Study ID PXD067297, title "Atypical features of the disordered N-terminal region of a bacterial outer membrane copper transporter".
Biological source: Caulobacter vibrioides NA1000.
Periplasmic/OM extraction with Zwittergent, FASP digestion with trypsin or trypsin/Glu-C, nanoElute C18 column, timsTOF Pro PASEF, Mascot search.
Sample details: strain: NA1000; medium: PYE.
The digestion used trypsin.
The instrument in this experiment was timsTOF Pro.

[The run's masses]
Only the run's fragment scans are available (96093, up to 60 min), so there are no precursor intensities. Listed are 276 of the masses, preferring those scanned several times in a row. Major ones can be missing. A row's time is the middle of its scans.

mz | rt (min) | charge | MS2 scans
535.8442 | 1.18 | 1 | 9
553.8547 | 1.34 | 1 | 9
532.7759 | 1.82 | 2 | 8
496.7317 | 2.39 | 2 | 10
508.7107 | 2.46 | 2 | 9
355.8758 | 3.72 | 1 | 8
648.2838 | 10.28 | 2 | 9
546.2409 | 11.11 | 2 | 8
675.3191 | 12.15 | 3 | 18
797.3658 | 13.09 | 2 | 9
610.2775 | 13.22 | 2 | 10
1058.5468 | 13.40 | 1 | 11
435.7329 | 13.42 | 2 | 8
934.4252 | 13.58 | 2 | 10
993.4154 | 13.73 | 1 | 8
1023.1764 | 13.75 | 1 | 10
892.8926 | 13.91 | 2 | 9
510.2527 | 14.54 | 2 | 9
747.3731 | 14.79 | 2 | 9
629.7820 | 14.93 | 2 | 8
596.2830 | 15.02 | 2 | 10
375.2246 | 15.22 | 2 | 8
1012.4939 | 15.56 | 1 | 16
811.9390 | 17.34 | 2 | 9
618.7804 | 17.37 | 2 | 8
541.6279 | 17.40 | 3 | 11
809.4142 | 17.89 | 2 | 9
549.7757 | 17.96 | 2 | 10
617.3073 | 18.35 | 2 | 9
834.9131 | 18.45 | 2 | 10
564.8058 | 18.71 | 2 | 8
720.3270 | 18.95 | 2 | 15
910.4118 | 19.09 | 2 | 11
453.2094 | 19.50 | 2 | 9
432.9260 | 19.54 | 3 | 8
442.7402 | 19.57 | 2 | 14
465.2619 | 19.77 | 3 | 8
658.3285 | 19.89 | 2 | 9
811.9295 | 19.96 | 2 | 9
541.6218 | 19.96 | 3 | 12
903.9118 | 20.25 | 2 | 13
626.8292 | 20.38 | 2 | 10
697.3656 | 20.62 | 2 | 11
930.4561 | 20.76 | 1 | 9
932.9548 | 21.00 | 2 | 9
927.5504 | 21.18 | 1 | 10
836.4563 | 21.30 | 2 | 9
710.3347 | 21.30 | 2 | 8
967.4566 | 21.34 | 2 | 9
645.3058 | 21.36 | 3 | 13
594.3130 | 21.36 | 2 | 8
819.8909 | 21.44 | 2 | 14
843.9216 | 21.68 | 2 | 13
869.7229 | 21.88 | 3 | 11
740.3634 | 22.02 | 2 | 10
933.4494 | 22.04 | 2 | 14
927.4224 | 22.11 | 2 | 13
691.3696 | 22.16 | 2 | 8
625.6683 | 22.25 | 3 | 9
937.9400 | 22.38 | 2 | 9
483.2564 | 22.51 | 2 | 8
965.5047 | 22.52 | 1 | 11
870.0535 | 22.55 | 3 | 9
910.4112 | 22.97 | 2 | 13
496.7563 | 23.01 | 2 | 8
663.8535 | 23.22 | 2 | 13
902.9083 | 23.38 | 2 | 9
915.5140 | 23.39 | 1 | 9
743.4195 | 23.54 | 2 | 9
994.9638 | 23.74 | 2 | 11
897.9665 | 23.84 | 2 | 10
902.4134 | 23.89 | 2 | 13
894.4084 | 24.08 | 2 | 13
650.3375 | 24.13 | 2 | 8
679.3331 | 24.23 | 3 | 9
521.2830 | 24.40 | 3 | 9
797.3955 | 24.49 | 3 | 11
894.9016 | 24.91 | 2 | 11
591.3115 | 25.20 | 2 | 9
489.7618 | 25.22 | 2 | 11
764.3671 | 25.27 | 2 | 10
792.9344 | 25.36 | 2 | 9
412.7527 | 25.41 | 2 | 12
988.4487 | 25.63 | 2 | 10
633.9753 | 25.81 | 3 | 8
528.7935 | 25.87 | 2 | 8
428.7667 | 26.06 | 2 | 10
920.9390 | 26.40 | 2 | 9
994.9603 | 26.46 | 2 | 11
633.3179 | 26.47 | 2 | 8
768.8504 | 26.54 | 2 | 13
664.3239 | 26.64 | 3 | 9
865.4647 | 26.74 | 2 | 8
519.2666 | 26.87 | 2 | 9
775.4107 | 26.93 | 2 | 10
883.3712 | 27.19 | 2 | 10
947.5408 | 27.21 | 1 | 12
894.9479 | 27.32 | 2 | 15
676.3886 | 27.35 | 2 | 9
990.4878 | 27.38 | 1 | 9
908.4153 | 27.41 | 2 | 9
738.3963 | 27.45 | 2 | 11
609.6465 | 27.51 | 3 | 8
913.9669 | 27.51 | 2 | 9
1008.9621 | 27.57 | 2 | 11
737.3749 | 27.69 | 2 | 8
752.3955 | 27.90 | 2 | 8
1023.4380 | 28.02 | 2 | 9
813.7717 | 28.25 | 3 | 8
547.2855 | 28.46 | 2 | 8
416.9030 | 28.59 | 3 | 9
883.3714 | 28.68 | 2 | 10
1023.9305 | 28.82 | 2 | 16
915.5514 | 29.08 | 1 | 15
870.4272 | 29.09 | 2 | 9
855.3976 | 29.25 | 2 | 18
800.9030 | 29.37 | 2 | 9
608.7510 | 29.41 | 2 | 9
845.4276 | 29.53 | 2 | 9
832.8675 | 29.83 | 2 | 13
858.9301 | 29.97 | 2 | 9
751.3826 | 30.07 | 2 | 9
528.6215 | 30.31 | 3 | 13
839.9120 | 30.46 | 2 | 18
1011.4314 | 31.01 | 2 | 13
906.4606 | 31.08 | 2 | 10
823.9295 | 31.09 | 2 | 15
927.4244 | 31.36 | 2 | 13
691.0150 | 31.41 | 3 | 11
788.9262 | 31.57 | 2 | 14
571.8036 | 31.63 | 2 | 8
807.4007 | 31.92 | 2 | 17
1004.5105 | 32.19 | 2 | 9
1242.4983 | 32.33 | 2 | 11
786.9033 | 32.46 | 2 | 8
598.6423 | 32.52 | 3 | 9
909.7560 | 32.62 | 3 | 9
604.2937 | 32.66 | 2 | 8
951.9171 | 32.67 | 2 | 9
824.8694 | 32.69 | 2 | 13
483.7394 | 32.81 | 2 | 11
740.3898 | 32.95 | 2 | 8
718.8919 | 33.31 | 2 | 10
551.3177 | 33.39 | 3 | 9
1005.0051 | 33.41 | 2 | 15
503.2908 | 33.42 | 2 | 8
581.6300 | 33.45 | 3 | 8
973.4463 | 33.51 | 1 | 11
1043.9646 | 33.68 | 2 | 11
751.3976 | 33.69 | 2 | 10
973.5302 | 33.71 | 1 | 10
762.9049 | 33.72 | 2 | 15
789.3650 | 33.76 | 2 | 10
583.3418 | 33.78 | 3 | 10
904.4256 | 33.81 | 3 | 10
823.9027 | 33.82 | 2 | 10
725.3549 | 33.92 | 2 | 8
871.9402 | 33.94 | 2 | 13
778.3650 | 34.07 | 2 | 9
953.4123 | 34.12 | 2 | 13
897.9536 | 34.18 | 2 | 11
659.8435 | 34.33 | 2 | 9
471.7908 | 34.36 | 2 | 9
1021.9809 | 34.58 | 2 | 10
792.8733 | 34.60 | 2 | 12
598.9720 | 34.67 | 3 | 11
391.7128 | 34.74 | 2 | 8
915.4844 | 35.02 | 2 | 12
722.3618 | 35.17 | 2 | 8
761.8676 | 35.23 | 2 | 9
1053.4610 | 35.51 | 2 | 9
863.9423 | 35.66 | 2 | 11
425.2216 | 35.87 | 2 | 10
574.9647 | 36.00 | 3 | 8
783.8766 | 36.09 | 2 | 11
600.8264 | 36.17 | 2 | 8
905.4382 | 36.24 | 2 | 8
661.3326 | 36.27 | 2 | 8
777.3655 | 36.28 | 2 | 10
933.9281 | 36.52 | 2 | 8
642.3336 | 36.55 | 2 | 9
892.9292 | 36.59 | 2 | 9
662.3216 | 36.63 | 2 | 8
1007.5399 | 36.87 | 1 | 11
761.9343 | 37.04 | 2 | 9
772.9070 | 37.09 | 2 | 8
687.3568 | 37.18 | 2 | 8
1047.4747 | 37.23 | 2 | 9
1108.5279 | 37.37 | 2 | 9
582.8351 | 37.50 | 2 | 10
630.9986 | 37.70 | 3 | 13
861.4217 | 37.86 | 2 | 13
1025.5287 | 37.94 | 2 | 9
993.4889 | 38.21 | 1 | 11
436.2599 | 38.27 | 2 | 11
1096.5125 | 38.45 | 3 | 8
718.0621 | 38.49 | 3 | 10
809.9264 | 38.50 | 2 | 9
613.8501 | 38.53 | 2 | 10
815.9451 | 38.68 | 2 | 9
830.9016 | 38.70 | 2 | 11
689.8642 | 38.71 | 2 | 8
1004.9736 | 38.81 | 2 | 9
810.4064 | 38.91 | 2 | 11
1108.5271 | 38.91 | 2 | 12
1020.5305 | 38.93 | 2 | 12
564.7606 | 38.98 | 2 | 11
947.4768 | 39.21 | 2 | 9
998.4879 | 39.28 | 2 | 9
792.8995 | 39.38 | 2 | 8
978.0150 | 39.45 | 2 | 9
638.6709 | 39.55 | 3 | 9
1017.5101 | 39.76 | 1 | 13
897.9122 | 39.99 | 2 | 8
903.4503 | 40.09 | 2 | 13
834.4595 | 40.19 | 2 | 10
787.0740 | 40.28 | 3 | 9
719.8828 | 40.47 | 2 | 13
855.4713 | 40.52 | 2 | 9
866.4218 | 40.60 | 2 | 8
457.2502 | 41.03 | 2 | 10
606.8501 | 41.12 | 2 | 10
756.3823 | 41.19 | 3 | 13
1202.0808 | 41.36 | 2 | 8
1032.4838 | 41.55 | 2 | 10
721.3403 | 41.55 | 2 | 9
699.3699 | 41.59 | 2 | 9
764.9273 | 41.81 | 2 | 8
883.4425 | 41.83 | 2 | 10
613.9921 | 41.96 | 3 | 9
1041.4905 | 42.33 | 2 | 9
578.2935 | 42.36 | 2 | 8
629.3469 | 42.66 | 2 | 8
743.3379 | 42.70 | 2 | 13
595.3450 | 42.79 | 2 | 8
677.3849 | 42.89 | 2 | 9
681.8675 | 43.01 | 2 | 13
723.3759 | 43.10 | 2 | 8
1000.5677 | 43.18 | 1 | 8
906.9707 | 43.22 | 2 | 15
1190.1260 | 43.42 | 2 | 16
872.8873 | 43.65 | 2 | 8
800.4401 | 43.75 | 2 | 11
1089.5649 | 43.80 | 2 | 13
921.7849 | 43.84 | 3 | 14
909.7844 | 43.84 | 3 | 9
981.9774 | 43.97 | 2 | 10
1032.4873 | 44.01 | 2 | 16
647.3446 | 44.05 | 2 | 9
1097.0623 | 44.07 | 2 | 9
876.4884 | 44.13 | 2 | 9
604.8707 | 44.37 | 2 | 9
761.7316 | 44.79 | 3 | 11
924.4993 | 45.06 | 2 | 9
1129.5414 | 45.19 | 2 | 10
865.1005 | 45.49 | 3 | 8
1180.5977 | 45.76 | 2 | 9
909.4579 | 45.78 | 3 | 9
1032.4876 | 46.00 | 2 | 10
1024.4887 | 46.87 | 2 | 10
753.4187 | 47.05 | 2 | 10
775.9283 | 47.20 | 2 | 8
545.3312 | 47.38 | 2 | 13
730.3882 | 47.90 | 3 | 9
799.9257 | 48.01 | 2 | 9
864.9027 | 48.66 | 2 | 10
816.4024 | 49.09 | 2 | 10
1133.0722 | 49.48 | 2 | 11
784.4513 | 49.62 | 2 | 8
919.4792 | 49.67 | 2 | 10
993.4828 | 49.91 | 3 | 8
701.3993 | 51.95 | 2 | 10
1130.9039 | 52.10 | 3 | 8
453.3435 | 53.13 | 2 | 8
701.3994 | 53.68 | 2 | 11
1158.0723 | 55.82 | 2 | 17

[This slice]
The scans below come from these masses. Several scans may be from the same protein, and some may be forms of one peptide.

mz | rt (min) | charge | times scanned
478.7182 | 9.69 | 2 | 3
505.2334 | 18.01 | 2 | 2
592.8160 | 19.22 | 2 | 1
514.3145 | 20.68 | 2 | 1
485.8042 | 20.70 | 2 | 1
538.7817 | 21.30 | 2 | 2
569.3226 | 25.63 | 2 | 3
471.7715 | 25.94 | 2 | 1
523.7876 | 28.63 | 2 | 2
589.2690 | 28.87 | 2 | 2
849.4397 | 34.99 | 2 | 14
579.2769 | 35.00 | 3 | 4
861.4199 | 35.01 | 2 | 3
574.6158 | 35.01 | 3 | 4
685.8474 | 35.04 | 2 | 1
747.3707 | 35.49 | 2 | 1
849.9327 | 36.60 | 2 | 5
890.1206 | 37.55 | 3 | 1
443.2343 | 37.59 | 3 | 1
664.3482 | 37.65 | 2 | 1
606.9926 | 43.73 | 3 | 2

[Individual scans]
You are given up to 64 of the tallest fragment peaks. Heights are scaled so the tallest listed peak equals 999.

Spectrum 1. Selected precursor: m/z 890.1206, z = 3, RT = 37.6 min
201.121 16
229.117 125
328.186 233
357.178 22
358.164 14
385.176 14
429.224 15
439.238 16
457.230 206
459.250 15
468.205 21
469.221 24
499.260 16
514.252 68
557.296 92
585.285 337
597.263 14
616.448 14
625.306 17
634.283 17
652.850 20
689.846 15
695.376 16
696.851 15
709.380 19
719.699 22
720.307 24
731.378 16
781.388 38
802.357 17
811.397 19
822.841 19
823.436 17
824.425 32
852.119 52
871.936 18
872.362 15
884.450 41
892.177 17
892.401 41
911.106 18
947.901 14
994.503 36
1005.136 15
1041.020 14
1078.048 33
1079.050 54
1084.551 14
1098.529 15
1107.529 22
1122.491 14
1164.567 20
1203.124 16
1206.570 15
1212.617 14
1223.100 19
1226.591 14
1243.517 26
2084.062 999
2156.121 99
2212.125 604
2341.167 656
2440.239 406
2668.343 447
Peak assignments:
y12^2 709.380
y14^2 +VE 823.436
y18 2084.062
y19^2 +A 1078.048
y20 +G 2212.125
y21 +E 2341.167
y22 +V 2440.239
b2 +DL 229.117
b3 +V 328.186
b4 +E 457.230
b5 +G 514.252
b6 +A 585.285
y4-17 459.250
a2 201.121
a6 557.296
parent-17^3 884.450
parent 2668.343
internal VEGA 357.178
Candidate peptides:
1. DLVEGAPQNVVENVSK[Carbamidomethyl]QQAEEISK	30%

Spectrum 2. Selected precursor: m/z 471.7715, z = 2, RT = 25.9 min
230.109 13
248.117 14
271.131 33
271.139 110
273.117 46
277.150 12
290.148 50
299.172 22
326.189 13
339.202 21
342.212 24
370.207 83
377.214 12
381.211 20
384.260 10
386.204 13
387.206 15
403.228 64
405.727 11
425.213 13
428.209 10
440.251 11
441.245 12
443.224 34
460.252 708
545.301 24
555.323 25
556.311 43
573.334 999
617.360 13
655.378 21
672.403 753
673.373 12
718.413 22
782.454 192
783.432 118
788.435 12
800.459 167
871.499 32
Peak assignments:
y2 +DR 290.148
y3 +L 403.228
y4 +G 460.252
y5 +L 573.334
y6 +V 672.403
y7 +Q 800.459
y8 +A 871.499
b3 +AAQ 271.139
b4 +V 370.207
y2-17 273.117
y3-17 386.204
y4-17 443.224
y5-18 555.323
y5-17 556.311
y6-17 655.378
y7-18 782.454
y7-17 783.432
a4 342.212
internal AQV 299.172
Candidate peptides:
1. AAQVLGLDR	99%

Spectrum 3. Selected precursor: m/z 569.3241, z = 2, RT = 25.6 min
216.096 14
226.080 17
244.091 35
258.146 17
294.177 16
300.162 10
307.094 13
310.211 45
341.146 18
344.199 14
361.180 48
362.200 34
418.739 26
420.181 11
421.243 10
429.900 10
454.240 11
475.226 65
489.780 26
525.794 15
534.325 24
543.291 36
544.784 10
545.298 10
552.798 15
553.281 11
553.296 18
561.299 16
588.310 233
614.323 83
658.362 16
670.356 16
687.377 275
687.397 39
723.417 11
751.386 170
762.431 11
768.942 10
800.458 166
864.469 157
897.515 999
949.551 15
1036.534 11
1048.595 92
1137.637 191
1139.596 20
Peak assignments:
b5 543.291
b6 +A 614.323
b7 +H 751.386
b8 +L 864.469
b10 +IA 1048.595
parent 1137.637
Candidate peptides:
1. RALSDAHLIAA	98%

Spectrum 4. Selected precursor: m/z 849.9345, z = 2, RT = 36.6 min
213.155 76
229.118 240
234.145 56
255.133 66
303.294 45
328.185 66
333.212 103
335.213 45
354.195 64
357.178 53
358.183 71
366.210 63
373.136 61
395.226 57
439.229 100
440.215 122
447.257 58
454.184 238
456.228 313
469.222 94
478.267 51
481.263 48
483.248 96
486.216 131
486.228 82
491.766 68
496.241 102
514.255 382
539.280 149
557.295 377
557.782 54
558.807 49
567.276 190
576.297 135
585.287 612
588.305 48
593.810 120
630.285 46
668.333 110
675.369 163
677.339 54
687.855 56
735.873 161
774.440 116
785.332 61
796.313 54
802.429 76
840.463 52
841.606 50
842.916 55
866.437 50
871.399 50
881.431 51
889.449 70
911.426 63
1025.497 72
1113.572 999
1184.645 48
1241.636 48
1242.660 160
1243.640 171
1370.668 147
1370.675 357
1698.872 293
Peak assignments:
y2 +SK 234.145
y3 +V 333.212
y4 +N 447.257
y5 +E 576.297
y6 +V 675.369
y7 +V 774.440
y10 +PQN 1113.572
y10^2 557.295
y11 +A 1184.645
y12 +G 1241.636
y13 +E 1370.675
b2 +DL 229.118
b3 +V 328.185
b5 +EG 514.255
b6 +A 585.287
y13-17^2 677.339
b5-18 496.241
b6-18 567.276
internal VEGA 357.178
internal PQNV 439.229
Candidate peptides:
1. DLVEGAPQNVVENVSK selected as M+1	90%

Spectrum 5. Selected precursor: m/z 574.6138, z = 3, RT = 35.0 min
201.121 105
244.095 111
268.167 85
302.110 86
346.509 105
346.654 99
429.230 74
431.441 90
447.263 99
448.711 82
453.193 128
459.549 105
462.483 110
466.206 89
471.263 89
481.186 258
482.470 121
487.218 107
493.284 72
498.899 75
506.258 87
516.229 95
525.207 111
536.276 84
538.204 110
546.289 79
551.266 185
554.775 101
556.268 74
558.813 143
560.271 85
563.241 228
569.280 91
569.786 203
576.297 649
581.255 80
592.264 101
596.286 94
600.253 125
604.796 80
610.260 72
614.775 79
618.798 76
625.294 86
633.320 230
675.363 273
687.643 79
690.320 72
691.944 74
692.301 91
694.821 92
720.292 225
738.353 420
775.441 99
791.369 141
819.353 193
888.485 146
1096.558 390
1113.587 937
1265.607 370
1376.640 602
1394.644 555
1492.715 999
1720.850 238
Peak assignments:
y5 576.297
y6 +V 675.363
y8 +NV 888.485
y10 +PQ 1113.587
y13 +E[Cation:Al]GA 1394.644
b4 481.186
b5 +G 538.204
y10-17 1096.558
y13-18 1376.640
y14-18^2 738.353
a2 201.121
a4 453.193
Candidate peptides:
1. DLVEGAPQNVVENVSK, carrying an aluminium ion in place of three protons (+23.958 Da) at an undetermined site	90%

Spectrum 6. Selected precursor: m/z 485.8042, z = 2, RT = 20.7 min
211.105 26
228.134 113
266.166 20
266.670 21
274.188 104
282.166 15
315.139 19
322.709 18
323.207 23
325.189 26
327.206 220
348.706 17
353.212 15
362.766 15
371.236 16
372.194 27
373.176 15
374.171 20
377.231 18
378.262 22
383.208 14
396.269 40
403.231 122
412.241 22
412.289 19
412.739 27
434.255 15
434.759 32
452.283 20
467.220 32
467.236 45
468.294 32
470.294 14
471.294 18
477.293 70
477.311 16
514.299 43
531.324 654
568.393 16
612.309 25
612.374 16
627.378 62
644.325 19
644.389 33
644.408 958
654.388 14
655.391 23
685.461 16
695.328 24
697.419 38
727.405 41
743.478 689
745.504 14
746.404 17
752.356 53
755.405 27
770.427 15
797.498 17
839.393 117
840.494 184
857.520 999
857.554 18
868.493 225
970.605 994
Peak assignments:
y2 +VR 274.188
y3 +E 403.231
y4 +K 531.324
y4^2 266.166
y5 +I 644.408
y5^2 322.709
y6 +V 743.478
y7 +N 857.520
b2 +IN 228.134
b3 +V 327.206
b6 +IKE 697.419
y4-17 514.299
y5-17 627.378
y7-17 840.494
b2-17 211.105
parent-17^2 477.293
parent 970.605
internal VIKE 470.294
Candidate peptides:
1. INVIKEVR	99%

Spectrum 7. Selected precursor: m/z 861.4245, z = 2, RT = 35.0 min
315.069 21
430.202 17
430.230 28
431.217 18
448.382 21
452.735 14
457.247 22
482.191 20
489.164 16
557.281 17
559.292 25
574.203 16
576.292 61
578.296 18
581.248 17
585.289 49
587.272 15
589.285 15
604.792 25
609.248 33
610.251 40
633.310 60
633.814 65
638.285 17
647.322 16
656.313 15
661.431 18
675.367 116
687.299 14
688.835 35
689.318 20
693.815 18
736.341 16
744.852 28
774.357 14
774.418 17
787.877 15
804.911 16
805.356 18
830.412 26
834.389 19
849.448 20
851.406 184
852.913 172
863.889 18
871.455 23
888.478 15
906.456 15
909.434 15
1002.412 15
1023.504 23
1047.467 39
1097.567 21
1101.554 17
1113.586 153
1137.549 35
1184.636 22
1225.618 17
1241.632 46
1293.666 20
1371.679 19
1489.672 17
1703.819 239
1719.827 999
Peak assignments:
y5 576.292
y6 +V 675.367
y8 +NV 888.478
y10 +PQ 1113.586
y11 +A 1184.636
y12 +G 1241.632
b6 609.248
b10 1047.467
y4-17 430.230
y8-17 871.455
a6 581.248
parent-17^2 852.913
Candidate peptides:
1. DLVEGAPQNVVENVSK + an aluminium ion in place of three protons (+23.958 Da) (site open)	40%

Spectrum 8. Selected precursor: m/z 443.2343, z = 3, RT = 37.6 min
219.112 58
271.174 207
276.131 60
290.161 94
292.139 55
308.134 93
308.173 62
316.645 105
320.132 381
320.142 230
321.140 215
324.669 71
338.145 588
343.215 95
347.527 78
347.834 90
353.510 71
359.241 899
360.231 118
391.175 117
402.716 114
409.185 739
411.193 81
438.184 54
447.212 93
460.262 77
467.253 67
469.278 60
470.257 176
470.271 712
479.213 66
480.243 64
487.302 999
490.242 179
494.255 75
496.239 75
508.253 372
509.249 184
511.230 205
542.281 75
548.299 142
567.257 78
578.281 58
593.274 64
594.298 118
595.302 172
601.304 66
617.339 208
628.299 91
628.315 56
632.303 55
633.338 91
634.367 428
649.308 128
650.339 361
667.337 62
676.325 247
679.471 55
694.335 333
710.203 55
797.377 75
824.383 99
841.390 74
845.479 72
Peak assignments:
y3 +ALR 359.241
y4 +Q 487.302
y5 +F 634.367
y7^2 +VW 460.262
b3 +EAH 338.145
b4 +A 409.185
b5 +V 508.253
b6 +W 694.335
b7 +F 841.390
y2-17 271.174
y4-17 470.271
y5-17 617.339
b3-18 320.132
b4-18 391.175
b5-18 490.242
b6-18 676.325
internal HAV 308.173
internal HAVW 494.255
Candidate peptides:
1. EAHAVWFQALR	99%

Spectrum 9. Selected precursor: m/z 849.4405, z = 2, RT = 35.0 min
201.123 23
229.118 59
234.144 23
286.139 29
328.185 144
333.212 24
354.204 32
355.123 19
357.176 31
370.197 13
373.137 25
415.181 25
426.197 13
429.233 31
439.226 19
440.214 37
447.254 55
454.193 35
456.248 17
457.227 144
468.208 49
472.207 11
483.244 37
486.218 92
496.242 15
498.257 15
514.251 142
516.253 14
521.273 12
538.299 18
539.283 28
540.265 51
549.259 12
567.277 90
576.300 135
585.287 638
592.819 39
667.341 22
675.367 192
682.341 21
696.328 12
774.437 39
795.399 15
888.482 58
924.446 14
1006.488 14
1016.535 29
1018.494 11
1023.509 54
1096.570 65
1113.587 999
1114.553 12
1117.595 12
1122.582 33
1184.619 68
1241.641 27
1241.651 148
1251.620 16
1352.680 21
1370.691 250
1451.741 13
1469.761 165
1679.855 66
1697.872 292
Relative to scan 5, the neutral mass is about 23.95 Da lighter. Recurring here: that scan's y5, y6, y8 and y10. Shifted by that mass: that scan's b4 to 457.227, b5 to 514.251, y13 to 1370.691.
Peak assignments:
y2 +SK 234.144
y3 +V 333.212
y4 +N 447.254
y5 +E 576.300
y6 +V 675.367
y7 +V 774.437
y8 +N 888.482
y9 +Q 1016.535
y10 +P 1113.587
y11 +A 1184.619
y11^2 592.819
y12 +G 1241.651
y13 +E 1370.691
y14 +V 1469.761
b2 +DL 229.118
b3 +V 328.185
b4 +E 457.227
b5 +G 514.251
b6 +A 585.287
b7 +P 682.341
b9 +QN 924.446
b10 +V 1023.509
b11 +V 1122.582
b12 +E 1251.620
y10-17 1096.570
y13-18 1352.680
y14-18 1451.741
b5-18 496.242
b6-18 567.277
b10-17 1006.488
a2 201.123
a4 429.233
parent 1697.872
internal VEG 286.139
internal VEGA 357.176
internal PQNVV 538.299
internal PQNVVE 667.341
Candidate peptides:
1. DLVEGAPQNVVENVSK	99%

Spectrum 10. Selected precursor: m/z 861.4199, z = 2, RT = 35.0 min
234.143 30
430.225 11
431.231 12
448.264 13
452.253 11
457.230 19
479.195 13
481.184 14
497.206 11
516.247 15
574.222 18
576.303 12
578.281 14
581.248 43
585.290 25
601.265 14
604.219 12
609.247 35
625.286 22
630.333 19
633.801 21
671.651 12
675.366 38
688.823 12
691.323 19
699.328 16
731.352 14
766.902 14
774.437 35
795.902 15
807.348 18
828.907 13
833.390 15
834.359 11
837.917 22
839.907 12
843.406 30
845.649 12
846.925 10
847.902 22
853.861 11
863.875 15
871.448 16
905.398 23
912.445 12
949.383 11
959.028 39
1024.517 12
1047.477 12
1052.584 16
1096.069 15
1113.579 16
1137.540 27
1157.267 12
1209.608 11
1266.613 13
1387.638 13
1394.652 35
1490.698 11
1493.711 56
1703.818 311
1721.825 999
Peak assignments:
y2 +SK 234.143
y5 +ENV 576.303
y6 +V 675.366
y7 +V 774.437
y10 +PQN 1113.579
y13 +E[Cation:Al]GA 1394.652
y14 +V 1493.711
b4 481.184
b6 +GA 609.247
b8 +PQ 834.359
b10 +NV 1047.477
y4-17 430.225
y8-17 871.448
y13-18^2 688.823
a6 581.248
parent 1721.825
Candidate peptides:
1. DLVEGAPQNVVENVSK + an aluminium ion in place of three protons (+23.958 Da) (site open)	40%

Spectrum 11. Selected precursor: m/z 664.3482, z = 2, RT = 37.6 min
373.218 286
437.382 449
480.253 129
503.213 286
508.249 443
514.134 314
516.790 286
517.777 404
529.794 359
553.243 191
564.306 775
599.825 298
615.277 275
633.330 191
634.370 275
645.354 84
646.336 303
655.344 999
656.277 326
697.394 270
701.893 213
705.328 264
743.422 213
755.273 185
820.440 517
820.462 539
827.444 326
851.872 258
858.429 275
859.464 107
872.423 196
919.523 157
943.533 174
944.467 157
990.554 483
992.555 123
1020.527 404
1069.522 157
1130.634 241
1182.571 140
Peak assignments:
y5 634.370
y6 +W 820.440
y7 +V 919.523
y8 +A 990.554
y9^2 +H 564.306
y10^2 +A 599.825
b5 508.249
a5 480.253
parent-18^2 655.344
Candidate peptides:
1. EAHAVWFQALR	99%

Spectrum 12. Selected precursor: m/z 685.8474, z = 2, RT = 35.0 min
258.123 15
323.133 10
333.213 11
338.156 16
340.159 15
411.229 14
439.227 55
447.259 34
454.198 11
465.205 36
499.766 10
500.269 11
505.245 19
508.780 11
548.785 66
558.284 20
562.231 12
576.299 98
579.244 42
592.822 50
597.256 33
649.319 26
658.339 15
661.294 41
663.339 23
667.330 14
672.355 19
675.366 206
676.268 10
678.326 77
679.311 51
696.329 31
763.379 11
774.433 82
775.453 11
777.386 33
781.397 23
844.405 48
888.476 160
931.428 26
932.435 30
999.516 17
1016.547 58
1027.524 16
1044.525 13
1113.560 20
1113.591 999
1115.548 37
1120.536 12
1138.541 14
Relative to scan 9, the neutral mass is about 327.19 Da lighter. Shared peaks include that scan's y4, y5, y6, y7, y8, y9, y10 and y11^2. Moved by the same mass: that scan's b9 to 597.256 (b6 here), b10 to 696.329 (b7 here).
Peak assignments:
y3 +VSK 333.213
y4 +N 447.259
y5 +E 576.299
y6 +V 675.366
y7 +V 774.433
y8 +N 888.476
y9 +Q 1016.547
y9^2 508.780
y10 +P 1113.591
y11^2 +A 592.822
b6 597.256
b7 +V 696.329
y5-18 558.284
y6-17 658.339
y9-17 999.516
y9-18^2 499.766
y9-17^2 500.269
y10-17^2 548.785
b5-18 465.205
b6-18 579.244
b7-18 678.326
b7-17 679.311
b8-18 777.386
b11-17 1120.536
internal PQN 340.159
internal PQNV 439.227
Candidate peptides:
1. EGAPQNVVENVSK	99%

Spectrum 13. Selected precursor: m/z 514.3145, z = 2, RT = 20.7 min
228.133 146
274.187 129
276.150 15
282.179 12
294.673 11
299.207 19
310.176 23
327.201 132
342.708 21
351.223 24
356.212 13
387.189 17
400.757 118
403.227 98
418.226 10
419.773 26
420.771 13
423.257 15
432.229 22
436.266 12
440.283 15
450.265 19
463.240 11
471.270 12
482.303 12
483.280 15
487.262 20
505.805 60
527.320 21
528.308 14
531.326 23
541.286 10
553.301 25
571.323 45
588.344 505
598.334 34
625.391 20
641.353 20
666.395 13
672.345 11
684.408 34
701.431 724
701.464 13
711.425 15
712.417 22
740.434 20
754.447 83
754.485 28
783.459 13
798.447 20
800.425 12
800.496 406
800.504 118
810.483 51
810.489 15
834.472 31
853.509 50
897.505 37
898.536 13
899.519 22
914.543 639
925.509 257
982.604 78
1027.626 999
Against scan 6, this peptide measures about 57.02 Da heavier. Recurring here: that scan's b2, b3, y2 and y3. Shifted by that mass, divided by the ion's charge: scan 6's b6 to 754.447, y4 to 588.344, y4^2 to 294.673, y5 to 701.431, y5^2 to 351.223.
Peak assignments:
y2 +VR 274.187
y3 +E 403.227
y4 +K[Carbamidomethyl] 588.344
y4^2 294.673
y5 +I 701.431
y5^2 351.223
y6 +V 800.496
y6^2 400.757
y7 +N 914.543
b2 +IN 228.133
b3 +V 327.201
b4 +I 440.283
b5 +K[Carbamidomethyl] 625.391
b6 +E 754.447
b7 +V 853.509
y4-17 571.323
y5-17 684.408
y5-17^2 342.708
y6-17 783.459
y7-17 897.505
b3-17 310.176
b4-17 423.257
a3 299.207
parent-17^2 505.805
parent 1027.626
internal VIK[Carbamidomethyl]E 527.320
Candidate peptides:
1. INVIK[Carbamidomethyl]EVR	90%

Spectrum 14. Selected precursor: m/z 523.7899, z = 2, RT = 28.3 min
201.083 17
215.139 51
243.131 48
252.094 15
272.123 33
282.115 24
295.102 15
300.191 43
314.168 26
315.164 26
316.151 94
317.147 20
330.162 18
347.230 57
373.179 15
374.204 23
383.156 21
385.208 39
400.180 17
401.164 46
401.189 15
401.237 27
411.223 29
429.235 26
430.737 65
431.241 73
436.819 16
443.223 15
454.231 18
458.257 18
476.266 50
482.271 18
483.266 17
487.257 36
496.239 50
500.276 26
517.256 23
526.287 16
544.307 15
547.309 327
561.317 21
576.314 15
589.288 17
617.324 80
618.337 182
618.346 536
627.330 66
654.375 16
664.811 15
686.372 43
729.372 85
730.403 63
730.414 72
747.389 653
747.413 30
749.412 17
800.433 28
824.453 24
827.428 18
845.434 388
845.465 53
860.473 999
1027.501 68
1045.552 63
Peak assignments:
y3 +LSK 347.230
y4 +E 476.266
y5 +A 547.309
y6 +A 618.346
y7 +E 747.389
y7^2 374.204
y8 +L 860.473
y8^2 430.737
b3 +SVL 300.191
b4 +E 429.235
b5 +A 500.276
y4-18 458.257
y7-18 729.372
b4-18 411.223
a4 401.237
internal EAA 272.123
internal LEAA 385.208
internal EAAE 401.164
Candidate peptides:
1. SVLEAAELSK	99%

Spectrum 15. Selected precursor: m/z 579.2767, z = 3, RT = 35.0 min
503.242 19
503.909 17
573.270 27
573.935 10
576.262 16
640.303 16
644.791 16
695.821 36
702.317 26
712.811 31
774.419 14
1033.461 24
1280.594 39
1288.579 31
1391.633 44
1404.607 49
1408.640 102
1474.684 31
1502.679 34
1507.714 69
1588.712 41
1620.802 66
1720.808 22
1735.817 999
Peak assignments: nothing assigned
Candidate peptides: no confident match

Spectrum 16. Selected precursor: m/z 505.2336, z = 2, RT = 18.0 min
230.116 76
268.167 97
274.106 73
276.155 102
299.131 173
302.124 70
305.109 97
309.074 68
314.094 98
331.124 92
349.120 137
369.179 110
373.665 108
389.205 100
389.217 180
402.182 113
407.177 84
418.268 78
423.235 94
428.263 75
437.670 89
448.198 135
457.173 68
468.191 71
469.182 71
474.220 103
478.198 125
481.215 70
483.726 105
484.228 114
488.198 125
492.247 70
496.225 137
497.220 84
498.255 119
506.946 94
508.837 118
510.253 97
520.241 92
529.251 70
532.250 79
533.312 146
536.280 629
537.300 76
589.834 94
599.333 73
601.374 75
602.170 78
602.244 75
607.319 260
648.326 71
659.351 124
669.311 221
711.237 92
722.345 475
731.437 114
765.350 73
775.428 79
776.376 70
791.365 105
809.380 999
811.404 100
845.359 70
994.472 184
Peak assignments:
y3 +VDR 389.217
y4 +F 536.280
y5 +A 607.319
y6 +D 722.345
y7 +S 809.380
y7-18 791.365
parent-18^2 496.225
Candidate peptides:
1. AESDAFVDR	90%

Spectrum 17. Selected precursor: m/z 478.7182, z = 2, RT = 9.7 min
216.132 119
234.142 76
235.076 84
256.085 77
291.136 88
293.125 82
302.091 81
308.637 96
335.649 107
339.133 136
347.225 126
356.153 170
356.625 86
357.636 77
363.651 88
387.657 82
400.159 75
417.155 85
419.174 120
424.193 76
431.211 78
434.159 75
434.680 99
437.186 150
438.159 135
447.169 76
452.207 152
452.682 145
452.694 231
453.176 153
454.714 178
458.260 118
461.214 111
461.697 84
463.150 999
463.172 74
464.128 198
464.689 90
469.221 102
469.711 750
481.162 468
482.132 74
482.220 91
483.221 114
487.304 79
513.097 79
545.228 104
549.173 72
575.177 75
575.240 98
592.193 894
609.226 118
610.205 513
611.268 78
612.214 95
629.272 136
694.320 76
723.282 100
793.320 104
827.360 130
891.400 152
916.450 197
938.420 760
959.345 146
Peak assignments:
y2 +SK 234.142
y3 +I 347.225
y5 +E[Cation:Al]E 629.272
b4 481.162
b5 +E 610.205
b6 +I 723.282
y2-18 216.132
y4-18 458.260
y5-18 611.268
b4-18 463.150
b4-17 464.128
b5-18 592.193
parent-18^2 469.711
Candidate peptides:
1. QQAEEISK, carrying an aluminium ion in place of three protons (+23.958 Da) at an undetermined site	90%

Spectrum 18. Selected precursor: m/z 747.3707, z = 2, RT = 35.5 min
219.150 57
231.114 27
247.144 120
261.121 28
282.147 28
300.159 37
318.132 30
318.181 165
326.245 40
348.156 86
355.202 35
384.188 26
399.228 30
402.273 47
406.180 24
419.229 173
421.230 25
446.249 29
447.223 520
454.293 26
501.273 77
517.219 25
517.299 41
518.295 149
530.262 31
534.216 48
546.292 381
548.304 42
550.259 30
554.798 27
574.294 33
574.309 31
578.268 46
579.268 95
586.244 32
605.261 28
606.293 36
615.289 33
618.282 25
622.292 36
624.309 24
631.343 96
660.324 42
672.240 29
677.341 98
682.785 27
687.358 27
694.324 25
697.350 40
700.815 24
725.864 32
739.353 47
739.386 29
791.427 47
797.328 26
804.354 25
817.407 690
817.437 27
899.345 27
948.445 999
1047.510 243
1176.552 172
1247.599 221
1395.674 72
Peak assignments:
y4 402.273
y5 +D 517.299
y6 +N 631.343
y8 +AD 817.407
y9 +M 948.445
y10 +V 1047.510
y11 +E 1176.552
y12 +A 1247.599
y12^2 624.309
b2 +VF 247.144
b3 +A 318.181
b4 +E 447.223
b5 +V 546.292
b6 +M 677.341
y12-18^2 615.289
a2 219.150
a4 419.229
a5 518.295
internal FAE 348.156
Candidate peptides:
1. VFAEVMADNDAALK	99%

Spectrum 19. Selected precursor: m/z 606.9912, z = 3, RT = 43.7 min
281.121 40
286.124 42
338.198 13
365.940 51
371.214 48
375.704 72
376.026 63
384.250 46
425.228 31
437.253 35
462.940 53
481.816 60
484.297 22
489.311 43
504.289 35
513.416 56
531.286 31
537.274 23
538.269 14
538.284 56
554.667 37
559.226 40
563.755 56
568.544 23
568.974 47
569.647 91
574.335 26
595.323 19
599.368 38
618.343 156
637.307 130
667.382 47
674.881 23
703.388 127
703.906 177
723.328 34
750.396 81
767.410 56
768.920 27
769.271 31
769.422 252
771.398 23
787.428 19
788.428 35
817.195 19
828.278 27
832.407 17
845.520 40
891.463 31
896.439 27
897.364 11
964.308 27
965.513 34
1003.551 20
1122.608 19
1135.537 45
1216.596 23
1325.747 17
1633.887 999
Peak assignments:
y5 637.307
y6 +L 750.396
y6^2 375.704
y10 1122.608
y11^2 +L 618.343
y12^2 +L 674.881
y13^2 +G 703.388
y14^2 +M 768.920
y15 +P 1633.887
y16^3 +A 568.974
y9-18 1003.551
Candidate peptides:
1. GGAPMGLLTLTGLTSHHR	90%

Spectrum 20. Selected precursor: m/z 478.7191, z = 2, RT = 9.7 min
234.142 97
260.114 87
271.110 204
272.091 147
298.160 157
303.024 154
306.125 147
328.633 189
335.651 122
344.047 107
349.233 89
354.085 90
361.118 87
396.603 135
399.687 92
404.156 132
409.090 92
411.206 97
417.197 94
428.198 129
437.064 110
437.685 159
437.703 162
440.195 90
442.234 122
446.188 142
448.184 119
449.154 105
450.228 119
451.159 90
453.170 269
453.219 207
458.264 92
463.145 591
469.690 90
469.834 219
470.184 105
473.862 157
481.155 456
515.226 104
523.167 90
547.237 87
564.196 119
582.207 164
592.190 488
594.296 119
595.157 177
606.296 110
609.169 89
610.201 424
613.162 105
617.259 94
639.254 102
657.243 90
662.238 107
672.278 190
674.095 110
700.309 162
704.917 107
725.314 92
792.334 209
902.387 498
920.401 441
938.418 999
Same precursor as scan 17 and at about the same time. The peaks in common include that scan's b4, b5 and y2.
Peak assignments:
y2 +SK 234.142
y6 700.309
b4 481.155
b5 +E 610.201
y4-18 458.264
b4-18 463.145
b5-18 592.190
a4 453.170
a5 582.207
internal AE[Cation:Al]E 354.085
Candidate peptides:
1. QQAEEISK with an aluminium ion in place of three protons (+23.958 Da); the site is not settled	90%

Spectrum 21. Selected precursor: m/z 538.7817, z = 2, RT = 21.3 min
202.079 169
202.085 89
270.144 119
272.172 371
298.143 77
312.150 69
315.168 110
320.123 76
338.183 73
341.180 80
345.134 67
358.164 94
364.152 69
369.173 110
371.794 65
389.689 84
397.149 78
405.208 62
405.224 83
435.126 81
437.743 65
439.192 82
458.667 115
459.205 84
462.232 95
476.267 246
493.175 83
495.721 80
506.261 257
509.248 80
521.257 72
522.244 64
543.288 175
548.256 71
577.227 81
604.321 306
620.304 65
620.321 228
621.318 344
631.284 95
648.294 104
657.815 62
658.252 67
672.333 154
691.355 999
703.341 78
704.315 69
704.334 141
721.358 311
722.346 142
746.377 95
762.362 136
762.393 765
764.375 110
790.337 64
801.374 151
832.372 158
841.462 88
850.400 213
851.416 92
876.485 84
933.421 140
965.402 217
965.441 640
Peak assignments:
y3 +VMR 405.224
y4 +A 476.267
y5 +Q 604.321
y6 +S 691.355
y7 +A 762.393
b2 +SN 202.085
b3 +L 315.168
b7 672.333
b3-17 298.143
b4-17 369.173
Candidate peptides:
1. SNLASQAVMR	99%

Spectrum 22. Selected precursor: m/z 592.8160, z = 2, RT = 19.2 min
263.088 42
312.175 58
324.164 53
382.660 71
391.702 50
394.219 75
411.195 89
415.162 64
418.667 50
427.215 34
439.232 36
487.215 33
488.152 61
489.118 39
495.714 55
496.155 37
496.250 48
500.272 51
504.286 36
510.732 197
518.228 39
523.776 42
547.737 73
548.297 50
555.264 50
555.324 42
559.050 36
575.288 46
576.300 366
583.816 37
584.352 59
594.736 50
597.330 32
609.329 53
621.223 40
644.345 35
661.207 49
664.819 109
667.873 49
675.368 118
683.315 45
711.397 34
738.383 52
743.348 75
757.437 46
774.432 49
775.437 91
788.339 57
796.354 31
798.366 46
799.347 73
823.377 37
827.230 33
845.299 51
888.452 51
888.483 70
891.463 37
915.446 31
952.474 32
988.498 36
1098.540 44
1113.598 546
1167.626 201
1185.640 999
Compared with scan 12, this peptide measures about 186.06 Da lighter. The peaks in common include that scan's y5, y6, y7, y8 and y10. Shifted by that mass: scan 12's b6 to 411.195 (b4 here).
Peak assignments:
y5 576.300
y6 +V 675.368
y7 +V 774.432
y8 +N 888.483
y10 +PQ 1113.598
b4 411.195
b6 +VV 609.329
b7 +E 738.383
y10-18^2 548.297
parent-18^2 583.816
internal PQNV 439.232
Candidate peptides:
1. APQNVVENVSK	98%

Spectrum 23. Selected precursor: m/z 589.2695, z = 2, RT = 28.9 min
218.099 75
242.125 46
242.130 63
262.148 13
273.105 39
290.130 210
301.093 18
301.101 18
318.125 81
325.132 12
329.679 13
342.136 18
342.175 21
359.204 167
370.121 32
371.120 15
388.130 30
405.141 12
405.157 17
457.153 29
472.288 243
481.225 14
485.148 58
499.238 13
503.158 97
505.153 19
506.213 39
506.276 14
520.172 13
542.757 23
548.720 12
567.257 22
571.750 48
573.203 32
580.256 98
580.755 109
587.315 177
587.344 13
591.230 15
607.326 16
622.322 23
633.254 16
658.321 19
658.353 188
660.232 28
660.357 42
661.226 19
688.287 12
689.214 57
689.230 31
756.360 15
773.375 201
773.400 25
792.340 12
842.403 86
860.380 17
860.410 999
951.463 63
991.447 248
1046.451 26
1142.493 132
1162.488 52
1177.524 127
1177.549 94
Peak assignments:
y2 +SR 262.148
y3 +P 359.204
y4 +L 472.288
y5 +D 587.315
y6 +A 658.353
y6^2 329.679
y7 +D 773.375
y8 +S 860.410
y9 +M 991.447
b2 +WM 318.125
b3 +S 405.157
b5 +DA 591.230
y3-17 342.175
y7-17 756.360
y8-18 842.403
b5-18 573.203
a2 290.130
parent-18^2 580.256
parent-17^2 580.755
parent 1177.524
internal MSDA 405.141
Candidate peptides:
1. WMSDADLPSR	99%

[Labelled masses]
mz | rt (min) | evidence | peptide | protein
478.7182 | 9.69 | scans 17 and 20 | QQAEEISK with an aluminium ion in place of three protons (+23.958 Da); the site is not settled | rplL
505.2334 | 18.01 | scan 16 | AESDAFVDR | Ribosomal-protein-alanine acetyltransferase (A0A0H3C318)
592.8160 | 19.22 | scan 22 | APQNVVENVSK | rplL
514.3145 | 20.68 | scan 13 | INVIK[Carbamidomethyl]EVR | rplL
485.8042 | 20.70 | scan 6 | INVIKEVR | rplL
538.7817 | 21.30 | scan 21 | SNLASQAVMR | Ribosomal-protein-alanine acetyltransferase (A0A0H3C318)
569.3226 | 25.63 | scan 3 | RALSDAHLIAA | Acetyltransferase (A0A0H3C9M8)
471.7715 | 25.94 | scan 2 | AAQVLGLDR | Acetyltransferase (A0A0H3C9M8)
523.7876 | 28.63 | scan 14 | SVLEAAELSK | rplL
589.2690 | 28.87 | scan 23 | WMSDADLPSR | Acetyltransferase (A0A0H3C9M8)
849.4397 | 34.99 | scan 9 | DLVEGAPQNVVENVSK | rplL
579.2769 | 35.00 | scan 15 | unlabelled | -
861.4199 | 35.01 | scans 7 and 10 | DLVEGAPQNVVENVSK plus an aluminium ion in place of three protons (+23.958 Da), site not determined (only a guess) | rplL, if the peptide is right
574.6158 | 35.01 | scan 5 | DLVEGAPQNVVENVSK + an aluminium ion in place of three protons (+23.958 Da) (site open) | rplL
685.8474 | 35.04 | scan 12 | EGAPQNVVENVSK | rplL
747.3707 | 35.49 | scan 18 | VFAEVMADNDAALK | Acetyltransferase (A0A0H3C9M8)
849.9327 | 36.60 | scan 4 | DLVEGAPQNVVENVSK selected as M+1 | rplL
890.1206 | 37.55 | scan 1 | DLVEGAPQNVVENVSK[Carbamidomethyl]QQAEEISK (only a guess) | rplL, if the peptide is right
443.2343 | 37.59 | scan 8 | EAHAVWFQALR | Acetyltransferase (A0A0H3C9M8)
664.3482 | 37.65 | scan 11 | EAHAVWFQALR | Acetyltransferase (A0A0H3C9M8)
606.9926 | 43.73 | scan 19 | GGAPMGLLTLTGLTSHHR | Acetyltransferase (A0A0H3C9M8)

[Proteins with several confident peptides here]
- Scans 2, 3, 8, 11, 18, 19 and 23: 6 peptides of Acetyltransferase (CCNA_01531, A0A0H3C9M8). These scans cover residues 27-47, 60-77, 98-106, 116-129 and 174-184 of its 184 residues.
- Scans 4, 5, 6, 9, 12, 13, 14, 17, 20 and 22: 6 peptides of Large ribosomal subunit protein bL12 (rplL, B8GZW2). These scans cover residues 15-24, 72-79 and 92-115 of its 127 residues. Scans 1, 7 and 10 may belong here too.
- Scans 16 and 21: 2 peptides of Ribosomal-protein-alanine acetyltransferase (CCNA_00213, A0A0H3C318). These scans cover residues 40-48 and 133-142 of its 182 residues.